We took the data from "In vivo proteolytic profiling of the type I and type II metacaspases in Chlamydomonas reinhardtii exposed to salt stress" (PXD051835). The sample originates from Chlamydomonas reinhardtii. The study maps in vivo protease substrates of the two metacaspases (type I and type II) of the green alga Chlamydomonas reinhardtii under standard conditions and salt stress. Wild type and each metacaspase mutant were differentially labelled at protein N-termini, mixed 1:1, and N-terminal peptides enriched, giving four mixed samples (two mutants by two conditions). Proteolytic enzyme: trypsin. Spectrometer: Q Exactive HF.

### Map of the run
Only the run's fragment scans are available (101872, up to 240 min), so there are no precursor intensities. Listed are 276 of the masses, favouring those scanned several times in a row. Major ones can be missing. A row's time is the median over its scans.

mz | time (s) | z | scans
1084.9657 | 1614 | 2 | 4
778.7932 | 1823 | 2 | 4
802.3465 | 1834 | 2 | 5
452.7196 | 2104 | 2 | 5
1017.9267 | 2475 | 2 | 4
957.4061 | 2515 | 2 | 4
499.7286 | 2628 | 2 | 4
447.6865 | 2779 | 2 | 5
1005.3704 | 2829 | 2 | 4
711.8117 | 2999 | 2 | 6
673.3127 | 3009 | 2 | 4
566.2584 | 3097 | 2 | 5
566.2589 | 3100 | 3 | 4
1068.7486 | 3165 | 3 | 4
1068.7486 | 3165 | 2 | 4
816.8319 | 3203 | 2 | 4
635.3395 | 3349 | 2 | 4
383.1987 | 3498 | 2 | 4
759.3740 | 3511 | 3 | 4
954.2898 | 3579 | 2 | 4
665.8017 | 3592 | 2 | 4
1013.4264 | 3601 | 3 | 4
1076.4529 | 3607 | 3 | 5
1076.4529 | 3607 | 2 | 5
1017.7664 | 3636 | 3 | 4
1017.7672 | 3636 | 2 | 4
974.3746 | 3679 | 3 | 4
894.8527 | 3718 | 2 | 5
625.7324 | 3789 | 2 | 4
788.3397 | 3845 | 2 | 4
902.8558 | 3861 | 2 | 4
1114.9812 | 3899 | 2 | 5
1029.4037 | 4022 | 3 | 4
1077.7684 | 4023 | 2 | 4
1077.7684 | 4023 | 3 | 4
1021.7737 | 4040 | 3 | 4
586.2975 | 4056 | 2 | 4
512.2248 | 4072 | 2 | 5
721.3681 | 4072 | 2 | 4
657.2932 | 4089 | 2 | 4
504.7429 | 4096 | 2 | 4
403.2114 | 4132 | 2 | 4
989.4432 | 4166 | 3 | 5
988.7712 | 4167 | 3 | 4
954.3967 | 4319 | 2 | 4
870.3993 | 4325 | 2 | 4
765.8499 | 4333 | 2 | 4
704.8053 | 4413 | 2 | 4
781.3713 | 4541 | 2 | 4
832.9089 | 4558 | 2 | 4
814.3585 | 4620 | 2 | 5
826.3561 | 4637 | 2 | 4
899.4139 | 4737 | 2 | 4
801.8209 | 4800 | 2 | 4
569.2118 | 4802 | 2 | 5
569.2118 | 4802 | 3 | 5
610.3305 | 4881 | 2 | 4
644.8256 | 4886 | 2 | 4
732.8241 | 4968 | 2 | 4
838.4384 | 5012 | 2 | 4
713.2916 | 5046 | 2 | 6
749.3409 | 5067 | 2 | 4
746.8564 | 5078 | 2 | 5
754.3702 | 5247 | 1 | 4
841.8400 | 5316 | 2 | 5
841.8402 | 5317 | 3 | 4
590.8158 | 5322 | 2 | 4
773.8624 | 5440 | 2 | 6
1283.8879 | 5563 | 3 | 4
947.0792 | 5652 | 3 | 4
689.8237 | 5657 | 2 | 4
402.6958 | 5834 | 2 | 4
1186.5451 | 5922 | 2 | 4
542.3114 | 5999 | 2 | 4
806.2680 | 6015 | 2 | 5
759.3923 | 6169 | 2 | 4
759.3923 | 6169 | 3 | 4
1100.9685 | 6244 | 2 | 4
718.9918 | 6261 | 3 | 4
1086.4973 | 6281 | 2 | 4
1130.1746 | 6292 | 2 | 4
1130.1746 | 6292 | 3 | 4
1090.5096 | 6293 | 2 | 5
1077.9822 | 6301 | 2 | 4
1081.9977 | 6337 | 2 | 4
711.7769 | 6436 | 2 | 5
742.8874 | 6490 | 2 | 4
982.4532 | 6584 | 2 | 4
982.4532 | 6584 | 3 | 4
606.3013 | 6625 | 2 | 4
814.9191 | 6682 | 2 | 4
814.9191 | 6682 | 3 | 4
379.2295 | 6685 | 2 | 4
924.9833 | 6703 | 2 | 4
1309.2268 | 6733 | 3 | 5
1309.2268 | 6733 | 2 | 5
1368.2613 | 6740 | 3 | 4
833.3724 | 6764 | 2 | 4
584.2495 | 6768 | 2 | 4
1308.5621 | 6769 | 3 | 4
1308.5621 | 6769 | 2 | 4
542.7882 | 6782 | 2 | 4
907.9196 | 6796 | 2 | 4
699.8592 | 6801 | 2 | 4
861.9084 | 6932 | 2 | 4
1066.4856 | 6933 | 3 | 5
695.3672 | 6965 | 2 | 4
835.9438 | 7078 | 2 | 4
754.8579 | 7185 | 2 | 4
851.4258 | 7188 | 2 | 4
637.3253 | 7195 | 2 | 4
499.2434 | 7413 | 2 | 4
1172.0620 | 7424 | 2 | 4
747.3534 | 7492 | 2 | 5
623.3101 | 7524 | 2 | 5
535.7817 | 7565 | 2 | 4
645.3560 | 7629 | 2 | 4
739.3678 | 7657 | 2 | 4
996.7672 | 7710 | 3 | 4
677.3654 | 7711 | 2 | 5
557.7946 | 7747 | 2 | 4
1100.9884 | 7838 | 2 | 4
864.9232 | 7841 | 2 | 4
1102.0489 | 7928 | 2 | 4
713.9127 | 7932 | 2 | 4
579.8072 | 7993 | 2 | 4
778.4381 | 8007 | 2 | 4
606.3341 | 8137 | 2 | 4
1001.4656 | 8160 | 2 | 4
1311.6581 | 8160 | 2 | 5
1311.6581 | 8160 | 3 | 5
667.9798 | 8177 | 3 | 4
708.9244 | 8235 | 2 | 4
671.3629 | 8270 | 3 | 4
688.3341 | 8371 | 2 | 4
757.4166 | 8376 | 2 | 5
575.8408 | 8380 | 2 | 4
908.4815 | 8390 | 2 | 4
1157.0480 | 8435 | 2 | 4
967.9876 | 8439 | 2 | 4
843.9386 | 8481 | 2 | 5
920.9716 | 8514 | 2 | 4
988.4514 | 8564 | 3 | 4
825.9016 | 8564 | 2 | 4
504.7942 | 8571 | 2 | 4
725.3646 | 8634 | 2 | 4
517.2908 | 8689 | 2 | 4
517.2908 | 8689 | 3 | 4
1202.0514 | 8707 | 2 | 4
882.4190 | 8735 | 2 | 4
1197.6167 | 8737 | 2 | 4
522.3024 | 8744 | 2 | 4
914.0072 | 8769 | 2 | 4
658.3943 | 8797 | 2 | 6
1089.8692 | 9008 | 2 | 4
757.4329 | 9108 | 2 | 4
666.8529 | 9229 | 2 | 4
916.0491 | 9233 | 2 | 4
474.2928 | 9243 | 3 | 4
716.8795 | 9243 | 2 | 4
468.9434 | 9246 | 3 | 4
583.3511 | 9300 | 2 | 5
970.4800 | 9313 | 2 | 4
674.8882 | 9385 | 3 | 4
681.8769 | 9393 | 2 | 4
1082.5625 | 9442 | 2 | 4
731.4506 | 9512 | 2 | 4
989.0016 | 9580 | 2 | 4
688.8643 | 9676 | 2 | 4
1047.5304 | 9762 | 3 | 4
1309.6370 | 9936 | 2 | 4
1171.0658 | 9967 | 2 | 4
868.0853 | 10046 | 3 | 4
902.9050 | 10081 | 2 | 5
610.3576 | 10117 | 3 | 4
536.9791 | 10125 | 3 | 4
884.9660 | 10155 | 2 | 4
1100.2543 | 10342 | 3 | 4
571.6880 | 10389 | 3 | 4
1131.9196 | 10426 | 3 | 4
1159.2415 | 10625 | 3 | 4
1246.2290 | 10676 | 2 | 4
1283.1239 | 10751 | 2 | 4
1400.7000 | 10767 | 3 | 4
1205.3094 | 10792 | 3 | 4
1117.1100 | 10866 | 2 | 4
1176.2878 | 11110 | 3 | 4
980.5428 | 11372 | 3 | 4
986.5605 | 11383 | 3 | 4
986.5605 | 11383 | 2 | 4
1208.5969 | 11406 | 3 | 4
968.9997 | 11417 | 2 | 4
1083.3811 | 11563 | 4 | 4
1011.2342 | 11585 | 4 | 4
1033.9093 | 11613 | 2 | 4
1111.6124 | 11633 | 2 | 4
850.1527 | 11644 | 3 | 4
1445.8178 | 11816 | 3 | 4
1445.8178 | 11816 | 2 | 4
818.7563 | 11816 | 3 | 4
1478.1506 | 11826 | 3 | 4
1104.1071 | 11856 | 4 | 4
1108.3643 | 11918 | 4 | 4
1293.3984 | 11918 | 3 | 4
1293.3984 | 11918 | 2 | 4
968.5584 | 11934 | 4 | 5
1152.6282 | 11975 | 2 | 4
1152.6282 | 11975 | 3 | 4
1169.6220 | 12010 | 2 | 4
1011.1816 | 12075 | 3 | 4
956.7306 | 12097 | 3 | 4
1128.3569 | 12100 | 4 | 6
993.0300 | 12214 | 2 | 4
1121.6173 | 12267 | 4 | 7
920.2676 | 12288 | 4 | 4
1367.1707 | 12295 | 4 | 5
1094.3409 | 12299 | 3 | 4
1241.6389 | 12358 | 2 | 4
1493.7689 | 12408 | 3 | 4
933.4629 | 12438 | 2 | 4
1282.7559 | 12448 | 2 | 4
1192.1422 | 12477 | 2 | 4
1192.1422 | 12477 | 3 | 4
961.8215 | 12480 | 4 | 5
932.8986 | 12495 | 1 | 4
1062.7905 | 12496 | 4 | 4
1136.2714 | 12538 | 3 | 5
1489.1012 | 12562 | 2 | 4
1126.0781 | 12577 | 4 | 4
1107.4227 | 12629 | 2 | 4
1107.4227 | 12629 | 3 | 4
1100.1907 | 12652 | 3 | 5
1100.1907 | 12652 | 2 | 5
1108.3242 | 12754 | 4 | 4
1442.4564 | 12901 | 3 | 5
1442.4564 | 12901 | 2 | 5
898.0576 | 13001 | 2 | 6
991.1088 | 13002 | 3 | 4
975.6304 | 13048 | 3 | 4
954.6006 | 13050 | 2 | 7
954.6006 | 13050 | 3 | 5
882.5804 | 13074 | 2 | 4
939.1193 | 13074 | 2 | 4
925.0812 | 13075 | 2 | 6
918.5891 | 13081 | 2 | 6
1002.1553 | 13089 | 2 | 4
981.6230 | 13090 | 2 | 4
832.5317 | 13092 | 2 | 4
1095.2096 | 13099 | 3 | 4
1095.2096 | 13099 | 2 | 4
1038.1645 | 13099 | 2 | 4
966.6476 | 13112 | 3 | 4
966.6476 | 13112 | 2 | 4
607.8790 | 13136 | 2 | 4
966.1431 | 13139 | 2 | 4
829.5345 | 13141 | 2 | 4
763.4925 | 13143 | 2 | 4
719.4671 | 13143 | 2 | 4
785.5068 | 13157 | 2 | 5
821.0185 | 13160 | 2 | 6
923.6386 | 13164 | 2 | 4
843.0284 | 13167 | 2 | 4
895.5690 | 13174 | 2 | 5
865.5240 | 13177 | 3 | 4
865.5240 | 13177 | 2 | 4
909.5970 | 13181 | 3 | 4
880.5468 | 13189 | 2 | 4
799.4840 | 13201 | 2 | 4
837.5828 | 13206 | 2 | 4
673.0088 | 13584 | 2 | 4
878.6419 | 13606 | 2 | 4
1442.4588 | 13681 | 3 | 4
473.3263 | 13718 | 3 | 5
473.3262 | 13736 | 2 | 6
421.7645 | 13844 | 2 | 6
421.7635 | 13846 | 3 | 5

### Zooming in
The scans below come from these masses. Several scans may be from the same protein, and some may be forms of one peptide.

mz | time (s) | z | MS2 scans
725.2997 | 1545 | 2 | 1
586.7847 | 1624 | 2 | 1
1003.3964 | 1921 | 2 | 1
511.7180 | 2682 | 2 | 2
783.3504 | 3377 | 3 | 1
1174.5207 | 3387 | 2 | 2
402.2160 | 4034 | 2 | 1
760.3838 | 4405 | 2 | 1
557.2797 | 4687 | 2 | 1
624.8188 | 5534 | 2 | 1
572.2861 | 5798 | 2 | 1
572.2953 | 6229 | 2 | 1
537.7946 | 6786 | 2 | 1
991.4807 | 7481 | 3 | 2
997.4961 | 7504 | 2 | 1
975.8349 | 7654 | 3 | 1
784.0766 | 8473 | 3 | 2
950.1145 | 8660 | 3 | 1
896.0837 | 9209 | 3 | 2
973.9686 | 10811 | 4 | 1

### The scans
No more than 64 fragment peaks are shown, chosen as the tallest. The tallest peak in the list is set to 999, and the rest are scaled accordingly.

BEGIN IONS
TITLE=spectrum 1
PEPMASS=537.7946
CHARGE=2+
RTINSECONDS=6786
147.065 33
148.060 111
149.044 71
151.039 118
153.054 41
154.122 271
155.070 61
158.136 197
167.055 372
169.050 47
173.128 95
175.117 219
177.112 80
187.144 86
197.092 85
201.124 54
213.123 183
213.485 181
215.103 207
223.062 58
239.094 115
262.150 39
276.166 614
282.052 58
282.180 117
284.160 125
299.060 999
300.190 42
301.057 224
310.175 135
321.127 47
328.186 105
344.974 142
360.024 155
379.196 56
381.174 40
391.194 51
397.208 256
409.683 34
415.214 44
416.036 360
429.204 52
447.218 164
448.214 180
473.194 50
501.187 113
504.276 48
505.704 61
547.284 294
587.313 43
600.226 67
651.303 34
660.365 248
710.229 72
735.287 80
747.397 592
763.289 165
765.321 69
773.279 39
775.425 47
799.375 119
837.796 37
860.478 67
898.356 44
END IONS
Fragment matches: 175.117: y1 +R | 276.166: y2 +T | 391.194: y3 +D | 448.214: y4 +G | 547.284: y5 +V | 660.365: y6 +I | 747.397: y7 +S | 860.478: y8 +L | 215.103: b2 +(+42.01)-AT | 328.186: b3 +L | 415.214: b4 +S | 197.092: b2-H2O | 310.175: b3-H2O | 397.208: b4-H2O | 300.190: a3
Possible sequences:
#1 (+42.01)-ATLSIVGDTR - confident

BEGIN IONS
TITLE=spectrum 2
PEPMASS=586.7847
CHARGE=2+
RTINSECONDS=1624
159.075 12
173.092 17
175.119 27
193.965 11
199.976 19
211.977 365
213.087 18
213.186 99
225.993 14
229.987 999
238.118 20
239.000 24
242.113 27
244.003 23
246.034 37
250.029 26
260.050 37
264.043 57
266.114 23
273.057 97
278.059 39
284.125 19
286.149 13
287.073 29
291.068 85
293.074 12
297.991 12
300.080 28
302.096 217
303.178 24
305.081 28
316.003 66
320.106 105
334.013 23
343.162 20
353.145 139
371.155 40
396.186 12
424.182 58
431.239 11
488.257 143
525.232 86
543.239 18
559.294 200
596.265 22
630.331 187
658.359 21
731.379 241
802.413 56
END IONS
Fragment matches: 175.119: y1 +R | 303.178: y2 +Q | 431.239: y3 +Q | 488.257: y4 +G | 559.294: y5 +A | 630.331: y6 +A | 731.379: y7 +T | 802.413: y8 +A | 213.087: b2 +(-17.03)-QT | 284.125: b3 +A | 371.155: b4 +S | 543.239: b6 +AT | 286.149: y2-NH3 | 266.114: b3-H2O | 353.145: b4-H2O | 424.182: b5-H2O | 525.232: b6-H2O | 596.265: b7-H2O | 343.162: a4
Possible sequences:
#1 (-17.03)-QTASATAAGQQR - confident

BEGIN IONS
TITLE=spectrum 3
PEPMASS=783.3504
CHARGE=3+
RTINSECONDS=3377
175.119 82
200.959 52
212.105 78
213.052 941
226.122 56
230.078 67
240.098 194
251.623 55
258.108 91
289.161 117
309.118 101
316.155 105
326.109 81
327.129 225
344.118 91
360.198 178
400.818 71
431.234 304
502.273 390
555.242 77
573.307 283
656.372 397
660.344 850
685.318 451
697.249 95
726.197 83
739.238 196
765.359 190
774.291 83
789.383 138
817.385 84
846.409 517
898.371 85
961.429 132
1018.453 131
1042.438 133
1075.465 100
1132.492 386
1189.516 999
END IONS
Fragment matches: 175.119: y1 +R | 289.161: y2 +N | 360.198: y3 +A | 431.234: y4 +A | 502.273: y5 +A | 573.307: y6 +A | 660.344: y7 +S | 789.383: y8 +E | 846.409: y9 +G | 961.429: y10 +D | 1018.453: y11 +G | 1075.465: y12 +G | 1132.492: y13 +G | 1189.516: y14 +G | 258.108: b2 +EQ | 240.098: b2-H2O | 327.129: b3-H2O | 555.242: b5-H2O | 1042.438: b11-H2O | 230.078: int(GGD)
Possible sequences:
#1 EQSLDGTNAGSVGGGGDGESAAAANR - confident

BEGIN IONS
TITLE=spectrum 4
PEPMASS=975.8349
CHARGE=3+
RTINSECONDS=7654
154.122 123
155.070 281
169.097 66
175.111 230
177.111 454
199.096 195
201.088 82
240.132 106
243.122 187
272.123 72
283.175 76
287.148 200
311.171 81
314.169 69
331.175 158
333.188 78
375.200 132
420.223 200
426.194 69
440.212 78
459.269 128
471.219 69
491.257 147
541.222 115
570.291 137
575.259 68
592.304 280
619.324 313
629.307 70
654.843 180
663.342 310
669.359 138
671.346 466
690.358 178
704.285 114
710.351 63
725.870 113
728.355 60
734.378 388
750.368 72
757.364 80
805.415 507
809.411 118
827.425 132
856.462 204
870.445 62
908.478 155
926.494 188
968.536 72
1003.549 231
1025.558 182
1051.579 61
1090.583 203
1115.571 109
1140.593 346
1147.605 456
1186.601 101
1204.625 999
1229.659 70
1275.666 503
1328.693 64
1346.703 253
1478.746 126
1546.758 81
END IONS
Fragment matches: 333.188: y3 +SAR | 420.223: y4 +S | 491.257: y5 +A | 592.304: y6 +T | 663.342: y7 +A | 734.378: y8 +A | 805.415: y9 +A | 1003.549: y10 +K(+70.04) | 1090.583: y11 +S | 1147.605: y12 +G | 1204.625: y13 +G | 1275.666: y14 +A | 1346.703: y15 +A | 809.411: y18++ +AAE | 570.291: b6 | 669.359: b7 +V | 827.425: b9 +GT | 926.494: b10 +V | 1025.558: b11 +V | 1140.593: b12 +D | 1328.693: y15-H2O | 908.478: b10-H2O | 169.097: int(PA) | 201.088: int(AE) | 240.132: int(PAA) | 272.123: int(DVG) | 311.171: int(PAAA) | 314.169: int(VVD) | 440.212: int(PAAAE)
Possible sequences:
#1 VVAGQDVGTVVDPAAAEAAGGSK(+70.04)AAATASSAR - probable

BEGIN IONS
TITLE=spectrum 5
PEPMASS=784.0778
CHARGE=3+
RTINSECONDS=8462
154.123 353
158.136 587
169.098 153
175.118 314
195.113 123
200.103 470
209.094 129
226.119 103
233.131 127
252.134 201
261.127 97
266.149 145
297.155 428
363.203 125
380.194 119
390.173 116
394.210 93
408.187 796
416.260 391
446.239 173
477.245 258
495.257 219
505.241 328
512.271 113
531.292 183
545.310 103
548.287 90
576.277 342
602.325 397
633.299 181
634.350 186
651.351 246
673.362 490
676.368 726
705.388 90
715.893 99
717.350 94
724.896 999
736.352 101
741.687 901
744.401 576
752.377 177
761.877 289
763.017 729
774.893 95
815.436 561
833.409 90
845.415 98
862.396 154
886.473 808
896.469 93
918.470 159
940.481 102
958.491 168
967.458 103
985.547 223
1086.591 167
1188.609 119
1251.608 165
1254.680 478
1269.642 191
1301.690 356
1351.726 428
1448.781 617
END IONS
Fragment matches: 175.118: y1 +R | 416.260: y4 +AAV | 531.292: y5 +D | 266.149: y5++ | 602.325: y6 +A | 673.362: y7 +A | 744.401: y8 +A | 815.436: y9 +A | 886.473: y10 +A | 985.547: y11 +V | 1086.591: y12 +T | 1254.680: y14 +PA | 1351.726: y15 +P | 676.368: y15++ | 1448.781: y16 +P | 724.896: y16++ | 209.094: b2 +(-17.03)-QP | 408.187: b4 +AQ | 505.241: b5 +P | 576.277: b6 +A | 633.299: b7 +G | 715.893: y16-H2O++ | 390.173: b4-H2O | 252.134: a3 | 380.194: a4 | 477.245: a5 | 169.098: int(PA) | 195.113: int(PP) | 200.103: int(AQ) | 226.119: int(QP) | 297.155: int(PAQ) | 363.203: int(PPPA) | 394.210: int(PAQP) | 495.257: int(PAGPAT)
Possible sequences:
#1 (-17.03)-QPAQPAGPATPPPATVAAAAADAAVR - confident

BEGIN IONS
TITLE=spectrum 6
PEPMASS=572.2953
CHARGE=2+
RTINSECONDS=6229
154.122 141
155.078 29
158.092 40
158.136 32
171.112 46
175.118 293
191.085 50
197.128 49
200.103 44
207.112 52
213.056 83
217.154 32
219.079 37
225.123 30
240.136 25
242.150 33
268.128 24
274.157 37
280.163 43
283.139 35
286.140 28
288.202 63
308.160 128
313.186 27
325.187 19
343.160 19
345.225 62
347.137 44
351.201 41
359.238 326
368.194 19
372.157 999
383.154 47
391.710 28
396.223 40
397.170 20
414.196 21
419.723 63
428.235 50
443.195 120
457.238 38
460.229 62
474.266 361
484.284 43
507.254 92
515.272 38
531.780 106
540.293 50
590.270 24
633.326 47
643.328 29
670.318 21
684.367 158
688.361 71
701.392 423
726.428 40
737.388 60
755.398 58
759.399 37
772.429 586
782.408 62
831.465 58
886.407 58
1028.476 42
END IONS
Fragment matches: 175.118: y1 +R | 288.202: y2 +I | 359.238: y3 +A | 474.266: y4 +D | 701.392: y6 +QV | 351.201: y6++ | 772.429: y7 +A | 225.123: b2 +(-17.03)-QL | 372.157: b3 +M(+15.99) | 443.195: b4 +A | 670.318: b6 +QV | 158.092: y1-NH3 | 457.238: y4-NH3 | 684.367: y6-NH3 | 755.398: y7-NH3 | 207.112: b2-H2O | 308.160: b3-CH4SO | 507.254: b5-CH4SO | 197.128: a2 | 540.293: p-CH4SO++ | 191.085: int(M(+15.99)A-CO) | 200.103: int(AQ) | 219.079: int(M(+15.99)A) | 286.140: int(VDA) | 343.160: int(QVD) | 347.137: int(M(+15.99)AQ) | 414.196: int(AQVD)
Possible sequences:
#1 (-17.03)-QLM(+15.99)AQVDAIR - confident

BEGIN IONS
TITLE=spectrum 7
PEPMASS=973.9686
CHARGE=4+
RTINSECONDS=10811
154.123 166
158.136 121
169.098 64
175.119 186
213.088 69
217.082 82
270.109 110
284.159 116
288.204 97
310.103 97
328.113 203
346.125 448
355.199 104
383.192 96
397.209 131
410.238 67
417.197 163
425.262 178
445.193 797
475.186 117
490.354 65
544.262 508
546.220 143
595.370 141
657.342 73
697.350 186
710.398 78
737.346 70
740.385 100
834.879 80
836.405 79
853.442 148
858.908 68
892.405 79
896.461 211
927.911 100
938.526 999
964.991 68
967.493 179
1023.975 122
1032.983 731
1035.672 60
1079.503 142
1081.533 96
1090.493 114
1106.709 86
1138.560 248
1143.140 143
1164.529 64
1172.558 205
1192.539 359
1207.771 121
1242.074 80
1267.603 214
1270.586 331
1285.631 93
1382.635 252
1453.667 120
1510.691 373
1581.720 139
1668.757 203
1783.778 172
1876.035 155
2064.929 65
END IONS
Fragment matches: 175.119: y1 +R | 288.204: y2 +I | 425.262: y3 +H | 595.370: y5 +AV | 710.398: y6 +D | 896.461: y8 +GE | 967.493: y9 +A | 1081.533: y10 +N | 1138.560: y11 +G | 1267.603: y12 +E | 1382.635: y13 +D | 1453.667: y14 +A | 1510.691: y15 +G | 1581.720: y16 +A | 1668.757: y17 +S | 834.879: y17++ | 1783.778: y18 +D | 892.405: y18++ | 927.911: y19++ +A | 2064.929: y21 +PL | 1032.983: y21++ | 1090.493: y22++ +D | 1192.539: y24++ +GF | 1242.074: y25++ +V | 1270.586: y26++ +G | 1079.503: y33+++ | 346.125: b3 +(+42.01)-STD | 445.193: b4 +V | 544.262: b5 +V | 657.342: b6 +L | 1023.975: y21-H2O++ | 213.088: b2-H2O | 328.113: b3-H2O | 417.197: a4 | 217.082: int(TD) | 270.109: int(PGD) | 383.192: int(LPGD) | 397.209: int(DPLA)
Possible sequences:
#1 (+42.01)-STDVVLPGDISNLGVGFDPLADSAGADEGNAGEDAVHIR - confident

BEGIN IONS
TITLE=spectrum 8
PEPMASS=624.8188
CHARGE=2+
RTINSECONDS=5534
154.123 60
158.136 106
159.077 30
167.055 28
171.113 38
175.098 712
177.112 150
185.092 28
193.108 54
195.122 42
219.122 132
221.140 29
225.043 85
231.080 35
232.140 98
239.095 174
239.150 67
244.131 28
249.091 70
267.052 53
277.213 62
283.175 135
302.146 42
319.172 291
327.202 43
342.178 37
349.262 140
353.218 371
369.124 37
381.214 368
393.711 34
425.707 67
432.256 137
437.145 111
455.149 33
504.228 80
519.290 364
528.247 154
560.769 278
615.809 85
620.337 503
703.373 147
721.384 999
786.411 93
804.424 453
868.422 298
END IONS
Fragment matches: 232.140: y2 +GR | 319.172: y3 +S | 432.256: y4 +I | 519.290: y5 +S | 620.337: y6 +T | 721.384: y7 +T | 868.422: y8 +M(+15.99) | 381.214: b4 | 528.247: b5 +M(+15.99) | 302.146: y3-NH3 | 703.373: y7-H2O | 804.424: y8-CH4SO | 425.707: y8-H2O++ | 353.218: a4 | 615.809: p-H2O++ | 171.113: int(GL) | 231.080: int(M(+15.99)T-H2O) | 249.091: int(M(+15.99)T)
Possible sequences:
#1 (-17.03)-QVGLM(+15.99)TTSISGR - confident

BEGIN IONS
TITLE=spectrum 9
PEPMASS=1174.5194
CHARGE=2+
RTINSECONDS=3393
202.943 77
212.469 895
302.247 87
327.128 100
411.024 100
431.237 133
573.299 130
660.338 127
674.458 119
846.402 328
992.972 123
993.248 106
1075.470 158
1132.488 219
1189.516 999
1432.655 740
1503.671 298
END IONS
The same neutral mass as scan 3, in a different charge state and at about the same time. Recurring here: that scan's y4, y6, y7, y9, y12, y13 and y14.
Fragment matches: 431.237: y4 | 573.299: y6 +AA | 660.338: y7 +S | 846.402: y9 +GE | 1075.470: y12 +GGD | 1132.488: y13 +G | 1189.516: y14 +G | 1432.655: y17 +GSV | 1503.671: y18 +A | 327.128: b3-H2O
Possible sequences:
#1 EQSLDGTNAGSVGGGGDGESAAAANR - probable

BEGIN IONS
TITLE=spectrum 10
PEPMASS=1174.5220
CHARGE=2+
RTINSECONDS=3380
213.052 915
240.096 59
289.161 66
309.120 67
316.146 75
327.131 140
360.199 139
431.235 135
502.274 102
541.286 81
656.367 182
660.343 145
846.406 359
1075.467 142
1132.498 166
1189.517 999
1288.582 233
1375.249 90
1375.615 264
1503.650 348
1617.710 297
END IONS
The same neutral mass as scan 3, in a different charge state and at about the same time. Shared peaks include that scan's y3, y4, y5, y7, y9, y12, y13 and y14.
Fragment matches: 289.161: y2 +NR | 360.199: y3 +A | 431.235: y4 +A | 502.274: y5 +A | 660.343: y7 +SA | 846.406: y9 +GE | 1075.467: y12 +GGD | 1132.498: y13 +G | 1189.517: y14 +G | 1288.582: y15 +V | 1375.615: y16 +S | 1503.650: y18 +AG | 1617.710: y19 +N | 240.096: b2-H2O | 327.131: b3-H2O
Possible sequences:
#1 EQSLDGTNAGSVGGGGDGESAAAANR - confident

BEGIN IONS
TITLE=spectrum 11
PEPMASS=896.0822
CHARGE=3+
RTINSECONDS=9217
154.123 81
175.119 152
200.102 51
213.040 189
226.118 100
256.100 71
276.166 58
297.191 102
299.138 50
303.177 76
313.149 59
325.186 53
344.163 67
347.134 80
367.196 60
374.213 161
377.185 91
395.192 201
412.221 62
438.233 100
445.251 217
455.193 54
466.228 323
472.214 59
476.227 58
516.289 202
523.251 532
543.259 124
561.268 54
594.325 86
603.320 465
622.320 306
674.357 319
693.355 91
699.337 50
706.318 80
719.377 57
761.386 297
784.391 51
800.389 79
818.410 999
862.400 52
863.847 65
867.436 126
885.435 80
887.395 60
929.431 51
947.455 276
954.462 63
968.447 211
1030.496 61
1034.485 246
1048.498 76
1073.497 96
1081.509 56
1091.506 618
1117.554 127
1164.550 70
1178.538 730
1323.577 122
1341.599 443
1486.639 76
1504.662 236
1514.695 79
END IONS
Fragment matches: 175.119: y1 +R | 303.177: y2 +Q | 374.213: y3 +A | 445.251: y4 +A | 516.289: y5 +A | 603.320: y6 +S | 674.357: y7 +A | 761.386: y8 +S | 818.410: y9 +G | 947.455: y10 +E | 1034.485: y11 +S | 1091.506: y12 +G | 1178.538: y13 +S | 1341.599: y14 +Y | 1504.662: y15 +Y | 395.192: b4 | 466.228: b5 +A | 523.251: b6 +G | 622.320: b7 +V | 693.355: b8 +A | 968.447: b10 +QM(+15.99) | 1073.497: y12-H2O | 377.185: b4-H2O | 367.196: a4 | 438.233: a5 | 594.325: a7 | 200.102: int(AQ) | 226.118: int(PAG) | 313.149: int(SPAG) | 325.186: int(PAGV)
Possible sequences:
#1 (-17.03)-QVSPAGVAQM(+15.99)LTYYSGSEGSASAAAQR - confident

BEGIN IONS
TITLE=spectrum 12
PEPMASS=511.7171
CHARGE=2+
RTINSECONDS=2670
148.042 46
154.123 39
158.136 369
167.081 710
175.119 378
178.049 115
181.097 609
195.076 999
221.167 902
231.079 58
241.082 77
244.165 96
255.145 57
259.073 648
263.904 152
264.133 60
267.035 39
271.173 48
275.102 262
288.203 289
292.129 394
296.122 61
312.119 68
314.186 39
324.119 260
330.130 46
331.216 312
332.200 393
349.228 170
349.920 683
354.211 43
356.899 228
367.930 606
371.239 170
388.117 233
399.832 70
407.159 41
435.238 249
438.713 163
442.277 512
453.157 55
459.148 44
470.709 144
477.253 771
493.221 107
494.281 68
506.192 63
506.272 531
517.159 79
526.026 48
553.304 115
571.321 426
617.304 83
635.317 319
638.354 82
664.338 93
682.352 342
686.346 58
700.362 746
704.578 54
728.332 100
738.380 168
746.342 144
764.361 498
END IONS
Fragment matches: 175.119: y1 +R | 288.203: y2 +I | 435.238: y3 +M(+15.99) | 506.272: y4 +A | 635.317: y5 +E | 764.361: y6 +E | 259.073: b2 +(-17.03)-QM(+15.99) | 388.117: b3 +E | 517.159: b4 +E | 271.173: y2-NH3 | 371.239: y3-CH4SO | 442.277: y4-CH4SO | 571.321: y5-CH4SO | 617.304: y5-H2O | 700.362: y6-CH4SO | 746.342: y6-H2O | 195.076: b2-CH4SO | 324.119: b3-CH4SO | 231.079: a2 | 312.119: int(EEA-H2O) | 330.130: int(EEA)
Possible sequences:
#1 (-17.03)-QM(+15.99)EEAM(+15.99)IR - confident

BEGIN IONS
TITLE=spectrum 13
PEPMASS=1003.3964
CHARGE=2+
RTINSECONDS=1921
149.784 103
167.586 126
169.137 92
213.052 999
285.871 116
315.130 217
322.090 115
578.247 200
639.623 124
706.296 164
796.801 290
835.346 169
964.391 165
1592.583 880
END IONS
Fragment matches: 578.247: y6 | 706.296: y7 +Q | 835.346: y8 +E | 964.391: y9 +E | 1592.583: y15 | 796.801: y15++ | 315.130: int(EQG)
Possible sequences:
#1 VGADAPADDDDEEQGDSGSR - possible

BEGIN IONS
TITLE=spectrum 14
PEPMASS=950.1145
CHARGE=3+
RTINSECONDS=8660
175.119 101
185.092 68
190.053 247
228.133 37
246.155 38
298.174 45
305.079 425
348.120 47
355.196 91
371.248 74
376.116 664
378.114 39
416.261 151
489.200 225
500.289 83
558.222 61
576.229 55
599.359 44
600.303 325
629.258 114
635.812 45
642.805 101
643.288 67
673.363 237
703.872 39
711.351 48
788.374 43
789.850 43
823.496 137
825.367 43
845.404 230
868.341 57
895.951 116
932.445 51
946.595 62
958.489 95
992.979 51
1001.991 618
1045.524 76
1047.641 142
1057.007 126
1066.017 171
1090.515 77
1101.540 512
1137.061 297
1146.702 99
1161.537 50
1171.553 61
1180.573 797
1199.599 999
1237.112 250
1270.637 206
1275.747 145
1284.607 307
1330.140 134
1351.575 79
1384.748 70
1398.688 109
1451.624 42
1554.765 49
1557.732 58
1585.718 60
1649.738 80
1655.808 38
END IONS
Fragment matches: 175.119: y1 +R | 246.155: y2 +A | 416.261: y4 +GL | 673.363: y6 +QE | 788.374: y7 +D | 845.404: y8 +G | 958.489: y9 +L | 1045.524: y10 +S | 1199.599: y12 +PG | 600.303: y12++ | 1270.637: y13 +A | 635.812: y13++ | 1398.688: y14 +Q | 1554.765: y16 +GV | 1655.808: y17 +T | 868.341: b8 | 1351.575: b13 | 1649.738: b16 +VQA | 355.196: int(PGSL)
Possible sequences:
#1 MDALS(+79.97)AAQPDLTGVQAPGSLGDQEGLAR - probable

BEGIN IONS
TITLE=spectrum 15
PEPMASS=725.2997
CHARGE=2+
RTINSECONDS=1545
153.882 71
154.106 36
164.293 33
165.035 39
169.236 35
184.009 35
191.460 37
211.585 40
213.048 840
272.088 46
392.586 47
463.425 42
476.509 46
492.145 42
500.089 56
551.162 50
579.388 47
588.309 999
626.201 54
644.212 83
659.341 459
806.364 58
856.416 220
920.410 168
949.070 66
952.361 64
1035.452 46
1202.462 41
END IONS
Fragment matches: 588.309: y6 | 659.341: y7 +A | 806.364: y8 +M(+15.99) | 920.410: y10 +GG | 1035.452: y11 +D | 644.212: b7 | 856.416: y10-CH4SO | 626.201: b7-H2O
Possible sequences:
#1 (-17.03)-QESSDGGM(+15.99)APSGTAR - probable

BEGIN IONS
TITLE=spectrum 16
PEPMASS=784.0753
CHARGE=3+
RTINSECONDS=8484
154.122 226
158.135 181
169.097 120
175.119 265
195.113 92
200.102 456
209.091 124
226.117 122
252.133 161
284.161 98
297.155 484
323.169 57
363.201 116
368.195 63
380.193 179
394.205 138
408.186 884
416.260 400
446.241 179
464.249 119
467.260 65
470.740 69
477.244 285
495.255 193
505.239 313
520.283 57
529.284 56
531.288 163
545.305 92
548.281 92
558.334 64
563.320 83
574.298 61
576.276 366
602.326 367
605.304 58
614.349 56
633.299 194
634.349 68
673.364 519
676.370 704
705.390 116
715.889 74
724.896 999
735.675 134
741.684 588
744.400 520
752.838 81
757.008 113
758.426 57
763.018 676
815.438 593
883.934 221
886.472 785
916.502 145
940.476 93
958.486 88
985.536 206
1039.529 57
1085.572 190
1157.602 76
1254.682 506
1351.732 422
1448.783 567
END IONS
The same precursor as scan 5 and at about the same time. The peaks in common include that scan's y9, y10, y11, y14, y15, y15++, y16 and y16++.
Fragment matches: 175.119: y1 +R | 416.260: y4 +AAV | 531.288: y5 +D | 602.326: y6 +A | 673.364: y7 +A | 744.400: y8 +A | 815.438: y9 +A | 886.472: y10 +A | 985.536: y11 +V | 1254.682: y14 +PAT | 1351.732: y15 +P | 676.370: y15++ | 1448.783: y16 +P | 724.896: y16++ | 209.091: b2 +(-17.03)-QP | 408.186: b4 +AQ | 505.239: b5 +P | 576.276: b6 +A | 633.299: b7 +G | 715.889: y16-H2O++ | 252.133: a3 | 380.193: a4 | 477.244: a5 | 548.281: a6 | 605.304: a7 | 169.097: int(PA) | 195.113: int(PP) | 200.102: int(AQ) | 226.117: int(QP) | 297.155: int(PAQ) | 323.169: int(PAGP) | 363.201: int(PPPA) | 368.195: int(AQPA) | 394.205: int(PAQP) | 464.249: int(PATPP) | 495.255: int(PAGPAT) | 563.320: int(PPPATV)
Possible sequences:
#1 (-17.03)-QPAQPAGPATPPPATVAAAAADAAVR - confident

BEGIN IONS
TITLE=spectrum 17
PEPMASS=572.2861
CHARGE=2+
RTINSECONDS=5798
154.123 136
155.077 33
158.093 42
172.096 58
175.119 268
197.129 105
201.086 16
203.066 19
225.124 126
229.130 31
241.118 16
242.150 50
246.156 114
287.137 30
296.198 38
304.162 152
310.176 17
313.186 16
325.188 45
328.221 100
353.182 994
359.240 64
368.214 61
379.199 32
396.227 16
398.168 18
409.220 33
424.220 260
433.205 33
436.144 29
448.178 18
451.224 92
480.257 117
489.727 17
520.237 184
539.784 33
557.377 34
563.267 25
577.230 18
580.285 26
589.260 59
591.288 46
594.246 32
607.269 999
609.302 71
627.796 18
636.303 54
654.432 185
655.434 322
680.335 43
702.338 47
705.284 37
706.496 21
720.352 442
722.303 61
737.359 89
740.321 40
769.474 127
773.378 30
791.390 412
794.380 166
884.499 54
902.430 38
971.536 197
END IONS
Fragment matches: 175.119: y1 +R | 304.162: y2 +E | 433.205: y3 +E | 520.237: y4 +S | 607.269: y5 +S | 720.352: y6 +L | 791.390: y7 +A | 225.124: b2 +(-17.03)-QL | 353.182: b3 +Q | 424.220: b4 +A | 158.093: y1-NH3 | 287.137: y2-NH3 | 589.260: y5-H2O | 702.338: y6-H2O | 773.378: y7-H2O | 902.430: y8-NH3 | 451.224: y8-H2O++ | 197.129: a2 | 325.188: a3 | 396.227: a4 | 242.150: int(LQ) | 313.186: int(LQA)
Possible sequences:
#1 (-17.03)-QLQALSSEER - confident

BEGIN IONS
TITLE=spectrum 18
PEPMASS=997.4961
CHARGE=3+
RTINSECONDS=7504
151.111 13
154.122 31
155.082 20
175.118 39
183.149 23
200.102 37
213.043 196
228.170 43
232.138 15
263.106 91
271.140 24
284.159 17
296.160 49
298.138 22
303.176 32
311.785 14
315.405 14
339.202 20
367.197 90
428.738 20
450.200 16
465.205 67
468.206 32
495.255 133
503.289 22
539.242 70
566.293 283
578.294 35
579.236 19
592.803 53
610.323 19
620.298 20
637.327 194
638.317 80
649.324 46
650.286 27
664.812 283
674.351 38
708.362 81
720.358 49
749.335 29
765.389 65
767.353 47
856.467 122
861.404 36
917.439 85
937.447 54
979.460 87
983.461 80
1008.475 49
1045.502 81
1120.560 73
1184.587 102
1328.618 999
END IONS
Fragment matches: 175.118: y1 +R | 232.138: y2 +G | 303.176: y3 +A | 503.289: y5 +TV | 674.351: y7 +GN | 917.439: y10 +GGE | 1045.502: y12 +GA | 1328.618: y15 +PGE | 664.812: y15++ | 983.461: y22++ | 296.160: b3-NH3 | 367.197: b4-NH3 | 495.255: b5-NH3 | 566.293: b6-NH3 | 637.327: b7-NH3 | 708.362: b8-NH3 | 765.389: b9-NH3 | 155.082: int(GP) | 200.102: int(AQ) | 271.140: int(AAQ) | 298.138: int(PEA) | 468.206: int(PSGPE) | 539.242: int(PSGPEA)
Possible sequences:
#1 QLAAQAAAGIEPSGPEAVPGEGAGGEGNTVAGR as its M+1 isotope - likely
#2 Q(+0.98)LAAQAAAGIEPSGPEAVPGEGAGGEGNTVAGR - unlikely
The extra dalton could be deamidation or an isotope peak.

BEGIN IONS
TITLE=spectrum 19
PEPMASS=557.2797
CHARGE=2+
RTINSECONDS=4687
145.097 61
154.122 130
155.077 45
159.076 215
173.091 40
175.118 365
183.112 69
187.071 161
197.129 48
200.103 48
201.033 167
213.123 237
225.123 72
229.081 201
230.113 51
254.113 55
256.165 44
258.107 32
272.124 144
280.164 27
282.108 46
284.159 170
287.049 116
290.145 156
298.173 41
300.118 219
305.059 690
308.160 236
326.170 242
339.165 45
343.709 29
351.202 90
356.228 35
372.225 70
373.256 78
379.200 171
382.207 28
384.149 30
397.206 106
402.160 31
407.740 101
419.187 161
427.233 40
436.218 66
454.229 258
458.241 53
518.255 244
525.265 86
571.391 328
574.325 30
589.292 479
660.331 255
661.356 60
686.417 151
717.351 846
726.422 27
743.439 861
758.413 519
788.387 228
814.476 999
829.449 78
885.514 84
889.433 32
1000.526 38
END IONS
Fragment matches: 175.118: y1 +R | 290.145: y2 +D | 419.187: y3 +E | 518.255: y4 +V | 589.292: y5 +A | 660.331: y6 +A | 717.351: y7 +G | 788.387: y8 +A | 889.433: y9 +T | 225.123: b2 +(-17.03)-QL | 326.170: b3 +T | 397.206: b4 +A | 454.229: b5 +G | 525.265: b6 +A | 402.160: y3-NH3 | 308.160: b3-H2O | 379.200: b4-H2O | 436.218: b5-H2O | 197.129: a2 | 298.173: a3 | 200.103: int(AGA) | 230.113: int(TAG)
Possible sequences:
#1 (-17.03)-QLTAGAAVEDR - confident

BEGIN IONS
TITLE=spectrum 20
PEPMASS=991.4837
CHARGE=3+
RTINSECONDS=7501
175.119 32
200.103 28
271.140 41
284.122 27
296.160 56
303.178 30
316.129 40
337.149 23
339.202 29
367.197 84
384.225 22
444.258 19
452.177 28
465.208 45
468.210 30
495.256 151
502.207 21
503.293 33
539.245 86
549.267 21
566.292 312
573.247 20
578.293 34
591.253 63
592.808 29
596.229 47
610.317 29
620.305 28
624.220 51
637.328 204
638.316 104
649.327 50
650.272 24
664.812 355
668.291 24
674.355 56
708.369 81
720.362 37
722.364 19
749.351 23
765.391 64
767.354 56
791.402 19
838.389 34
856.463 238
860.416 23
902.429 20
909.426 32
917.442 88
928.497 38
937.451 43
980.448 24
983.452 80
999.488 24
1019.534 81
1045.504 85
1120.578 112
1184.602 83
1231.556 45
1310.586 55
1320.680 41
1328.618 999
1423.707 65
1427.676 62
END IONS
Fragment matches: 175.119: y1 +R | 303.178: y3 +AG | 503.293: y5 +TV | 674.355: y7 +GN | 860.416: y9 +GE | 917.442: y10 +G | 1045.504: y12 +GA | 1231.556: y14 +GE | 1328.618: y15 +P | 664.812: y15++ | 1427.676: y16 +V | 296.160: b3 +(-17.03)-QLA | 367.197: b4 +A | 495.256: b5 +Q | 566.292: b6 +A | 637.328: b7 +A | 708.369: b8 +A | 765.391: b9 +G | 549.267: b6-NH3 | 620.305: b7-NH3 | 339.202: a4 | 200.103: int(AQ) | 271.140: int(AAQ) | 284.122: int(GPE) | 384.225: int(LAAQ) | 468.210: int(PSGPE) | 539.245: int(PSGPEA)
Possible sequences:
#1 (-17.03)-QLAAQAAAGIEPSGPEAVPGEGAGGEGNTVAGR - confident

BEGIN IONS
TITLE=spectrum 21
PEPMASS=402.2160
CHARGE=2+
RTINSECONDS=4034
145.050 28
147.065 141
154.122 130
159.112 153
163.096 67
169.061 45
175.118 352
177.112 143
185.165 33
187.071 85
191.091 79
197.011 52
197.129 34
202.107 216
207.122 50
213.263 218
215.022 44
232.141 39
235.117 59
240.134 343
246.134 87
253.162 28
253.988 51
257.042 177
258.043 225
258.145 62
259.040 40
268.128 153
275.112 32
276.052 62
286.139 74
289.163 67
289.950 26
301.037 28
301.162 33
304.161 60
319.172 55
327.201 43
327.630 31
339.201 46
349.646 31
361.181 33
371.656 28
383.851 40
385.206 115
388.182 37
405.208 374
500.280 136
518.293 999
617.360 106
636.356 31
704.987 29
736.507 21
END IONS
Fragment matches: 175.118: y1 +R | 304.161: y2 +E | 405.208: y3 +T | 518.293: y4 +L | 617.360: y5 +V | 187.071: b2 +(+42.01)-GS | 286.139: b3 +V | 388.182: y3-NH3 | 500.280: y4-H2O | 169.061: b2-H2O | 268.128: b3-H2O | 258.145: a3
Possible sequences:
#1 (+42.01)-GSVLTER - confident

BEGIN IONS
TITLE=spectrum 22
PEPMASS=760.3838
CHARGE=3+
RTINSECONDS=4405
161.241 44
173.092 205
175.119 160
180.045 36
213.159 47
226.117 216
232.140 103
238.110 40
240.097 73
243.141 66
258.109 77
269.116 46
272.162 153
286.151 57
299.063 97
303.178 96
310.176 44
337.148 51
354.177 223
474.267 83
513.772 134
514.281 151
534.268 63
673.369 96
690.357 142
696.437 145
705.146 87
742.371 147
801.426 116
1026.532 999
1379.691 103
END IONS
Fragment matches: 175.119: y1 +R | 303.178: y2 +Q | 673.369: y5 +LQE | 801.426: y6 +Q | 1026.532: y8 +PQ | 513.772: y8++ | 1379.691: y11 +PQQ | 690.357: y11++ | 173.092: b2 +TA | 272.162: b3 +V | 514.281: b5 +IE | 286.151: y2-NH3 | 213.159: int(VI) | 226.117: int(QP) | 240.097: int(EQ-H2O) | 258.109: int(EQ) | 354.177: int(QPQ)
Possible sequences:
#1 TAVIEQEQPQQPQQLQEQR as its M+1 isotope - probable
#2 TAVIEQEQ(+0.98)PQQPQQLQEQR - unlikely
The extra dalton could be deamidation or an isotope peak.

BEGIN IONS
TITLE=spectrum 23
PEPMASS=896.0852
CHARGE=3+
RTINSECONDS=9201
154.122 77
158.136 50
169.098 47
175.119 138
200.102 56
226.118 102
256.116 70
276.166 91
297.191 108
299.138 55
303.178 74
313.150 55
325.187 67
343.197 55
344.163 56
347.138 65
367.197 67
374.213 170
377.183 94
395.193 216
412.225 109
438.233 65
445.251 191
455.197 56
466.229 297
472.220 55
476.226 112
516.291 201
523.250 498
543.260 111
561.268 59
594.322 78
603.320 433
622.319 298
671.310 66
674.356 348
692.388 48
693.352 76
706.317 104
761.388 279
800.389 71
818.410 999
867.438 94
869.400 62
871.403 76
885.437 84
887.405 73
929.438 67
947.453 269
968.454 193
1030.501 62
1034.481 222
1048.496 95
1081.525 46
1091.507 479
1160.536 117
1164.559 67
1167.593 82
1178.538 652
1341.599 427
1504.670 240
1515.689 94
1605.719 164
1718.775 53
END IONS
The same precursor as scan 11 and at about the same time. Recurring here: scan 11's y8, y9, y10, y11, y12, y13, y14 and y15.
Fragment matches: 175.119: y1 +R | 303.178: y2 +Q | 374.213: y3 +A | 445.251: y4 +A | 516.291: y5 +A | 603.320: y6 +S | 674.356: y7 +A | 761.388: y8 +S | 818.410: y9 +G | 947.453: y10 +E | 1034.481: y11 +S | 1091.507: y12 +G | 1178.538: y13 +S | 1341.599: y14 +Y | 671.310: y14++ | 1504.670: y15 +Y | 1605.719: y16 +T | 395.193: b4 | 466.229: b5 +A | 523.250: b6 +G | 622.319: b7 +V | 693.352: b8 +A | 968.454: b10 +QM(+15.99) | 1081.525: b11 +L | 929.438: y10-H2O | 1160.536: y13-H2O | 377.183: b4-H2O | 1164.559: b12-H2O | 367.197: a4 | 438.233: a5 | 594.322: a7 | 169.098: int(PA) | 200.102: int(AQ) | 226.118: int(PAG) | 313.150: int(SPAG) | 325.187: int(PAGV) | 347.138: int(AQM(+15.99))
Possible sequences:
#1 (-17.03)-QVSPAGVAQM(+15.99)LTYYSGSEGSASAAAQR - confident

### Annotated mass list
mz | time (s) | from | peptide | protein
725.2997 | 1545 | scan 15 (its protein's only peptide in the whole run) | (-17.03)-QESSDGGM(+15.99)APSGTAR | TOG domain-containing protein (A0A2K3DVM6) (rests on one peptide)
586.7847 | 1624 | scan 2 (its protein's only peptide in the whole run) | (-17.03)-QTASATAAGQQR | Uncharacterized protein (A8I8N5) (rests on one peptide)
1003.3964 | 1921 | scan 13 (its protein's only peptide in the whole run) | VGADAPADDDDEEQGDSGSR (uncertain) | Uncharacterized protein (A8IYU7), if the peptide is right (rests on one peptide)
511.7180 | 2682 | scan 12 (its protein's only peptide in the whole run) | (-17.03)-QM(+15.99)EEAM(+15.99)IR | J domain-containing protein (A0A2K3DMQ4) (rests on one peptide)
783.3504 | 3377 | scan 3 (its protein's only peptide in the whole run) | EQSLDGTNAGSVGGGGDGESAAAANR | Signal peptide peptidase (A0A2K3CXQ3) (rests on one peptide)
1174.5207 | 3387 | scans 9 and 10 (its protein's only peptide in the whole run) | EQSLDGTNAGSVGGGGDGESAAAANR | Signal peptide peptidase (A0A2K3CXQ3) (rests on one peptide)
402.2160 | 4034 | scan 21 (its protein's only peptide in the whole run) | (+42.01)-GSVLTER | Flagellar associated protein (A0A2K3DBF1) (rests on one peptide)
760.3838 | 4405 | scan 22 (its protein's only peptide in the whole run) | TAVIEQEQPQQPQQLQEQR as its M+1 isotope | aminodeoxychorismate synthase (A0A2K3DXS3) (rests on one peptide)
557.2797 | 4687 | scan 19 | (-17.03)-QLTAGAAVEDR | Acetyl-coenzyme A synthetase (A8JFR9)
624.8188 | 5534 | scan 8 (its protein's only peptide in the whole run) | (-17.03)-QVGLM(+15.99)TTSISGR | Uncharacterized protein (A8IWW0) (rests on one peptide)
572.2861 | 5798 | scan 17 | (-17.03)-QLQALSSEER | glutamate-5-semialdehyde dehydrogenase (A0A2K3DVH9)
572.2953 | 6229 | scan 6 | (-17.03)-QLM(+15.99)AQVDAIR | CFAP53
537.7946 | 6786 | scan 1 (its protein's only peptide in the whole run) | (+42.01)-ATLSIVGDTR | Uncharacterized protein (A0A2K3DH12) (rests on one peptide)
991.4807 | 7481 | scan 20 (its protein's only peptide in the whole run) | (-17.03)-QLAAQAAAGIEPSGPEAVPGEGAGGEGNTVAGR | Exonuclease domain-containing protein (A0A2K3CX82) (rests on one peptide)
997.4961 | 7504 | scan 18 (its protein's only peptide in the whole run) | QLAAQAAAGIEPSGPEAVPGEGAGGEGNTVAGR as its M+1 isotope (uncertain) | Exonuclease domain-containing protein (A0A2K3CX82) (rests on one peptide)
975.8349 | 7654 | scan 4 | VVAGQDVGTVVDPAAAEAAGGSK(+70.04)AAATASSAR | glutamate-5-semialdehyde dehydrogenase (A0A2K3DVH9)
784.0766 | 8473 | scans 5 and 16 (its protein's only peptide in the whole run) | (-17.03)-QPAQPAGPATPPPATVAAAAADAAVR | Uncharacterized protein (A0A2K3DW66) (rests on one peptide)
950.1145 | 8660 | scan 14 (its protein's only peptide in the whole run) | MDALS(+79.97)AAQPDLTGVQAPGSLGDQEGLAR | RRM domain-containing protein (A0A2K3DU90) (rests on one peptide)
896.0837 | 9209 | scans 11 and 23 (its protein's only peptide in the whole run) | (-17.03)-QVSPAGVAQM(+15.99)LTYYSGSEGSASAAAQR | AAA+ ATPase domain-containing protein (A0A2K3D1A4) (rests on one peptide)
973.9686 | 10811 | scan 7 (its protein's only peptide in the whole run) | (+42.01)-STDVVLPGDISNLGVGFDPLADSAGADEGNAGEDAVHIR | Uncharacterized protein (A8IP53) (rests on one peptide)

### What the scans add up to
- Scans 4 and 17: 2 peptides of glutamate-5-semialdehyde dehydrogenase (CHLRE_03g146527v5, A0A2K3DVH9). These scans cover residues 183-214 and 226-235 of its 664 residues.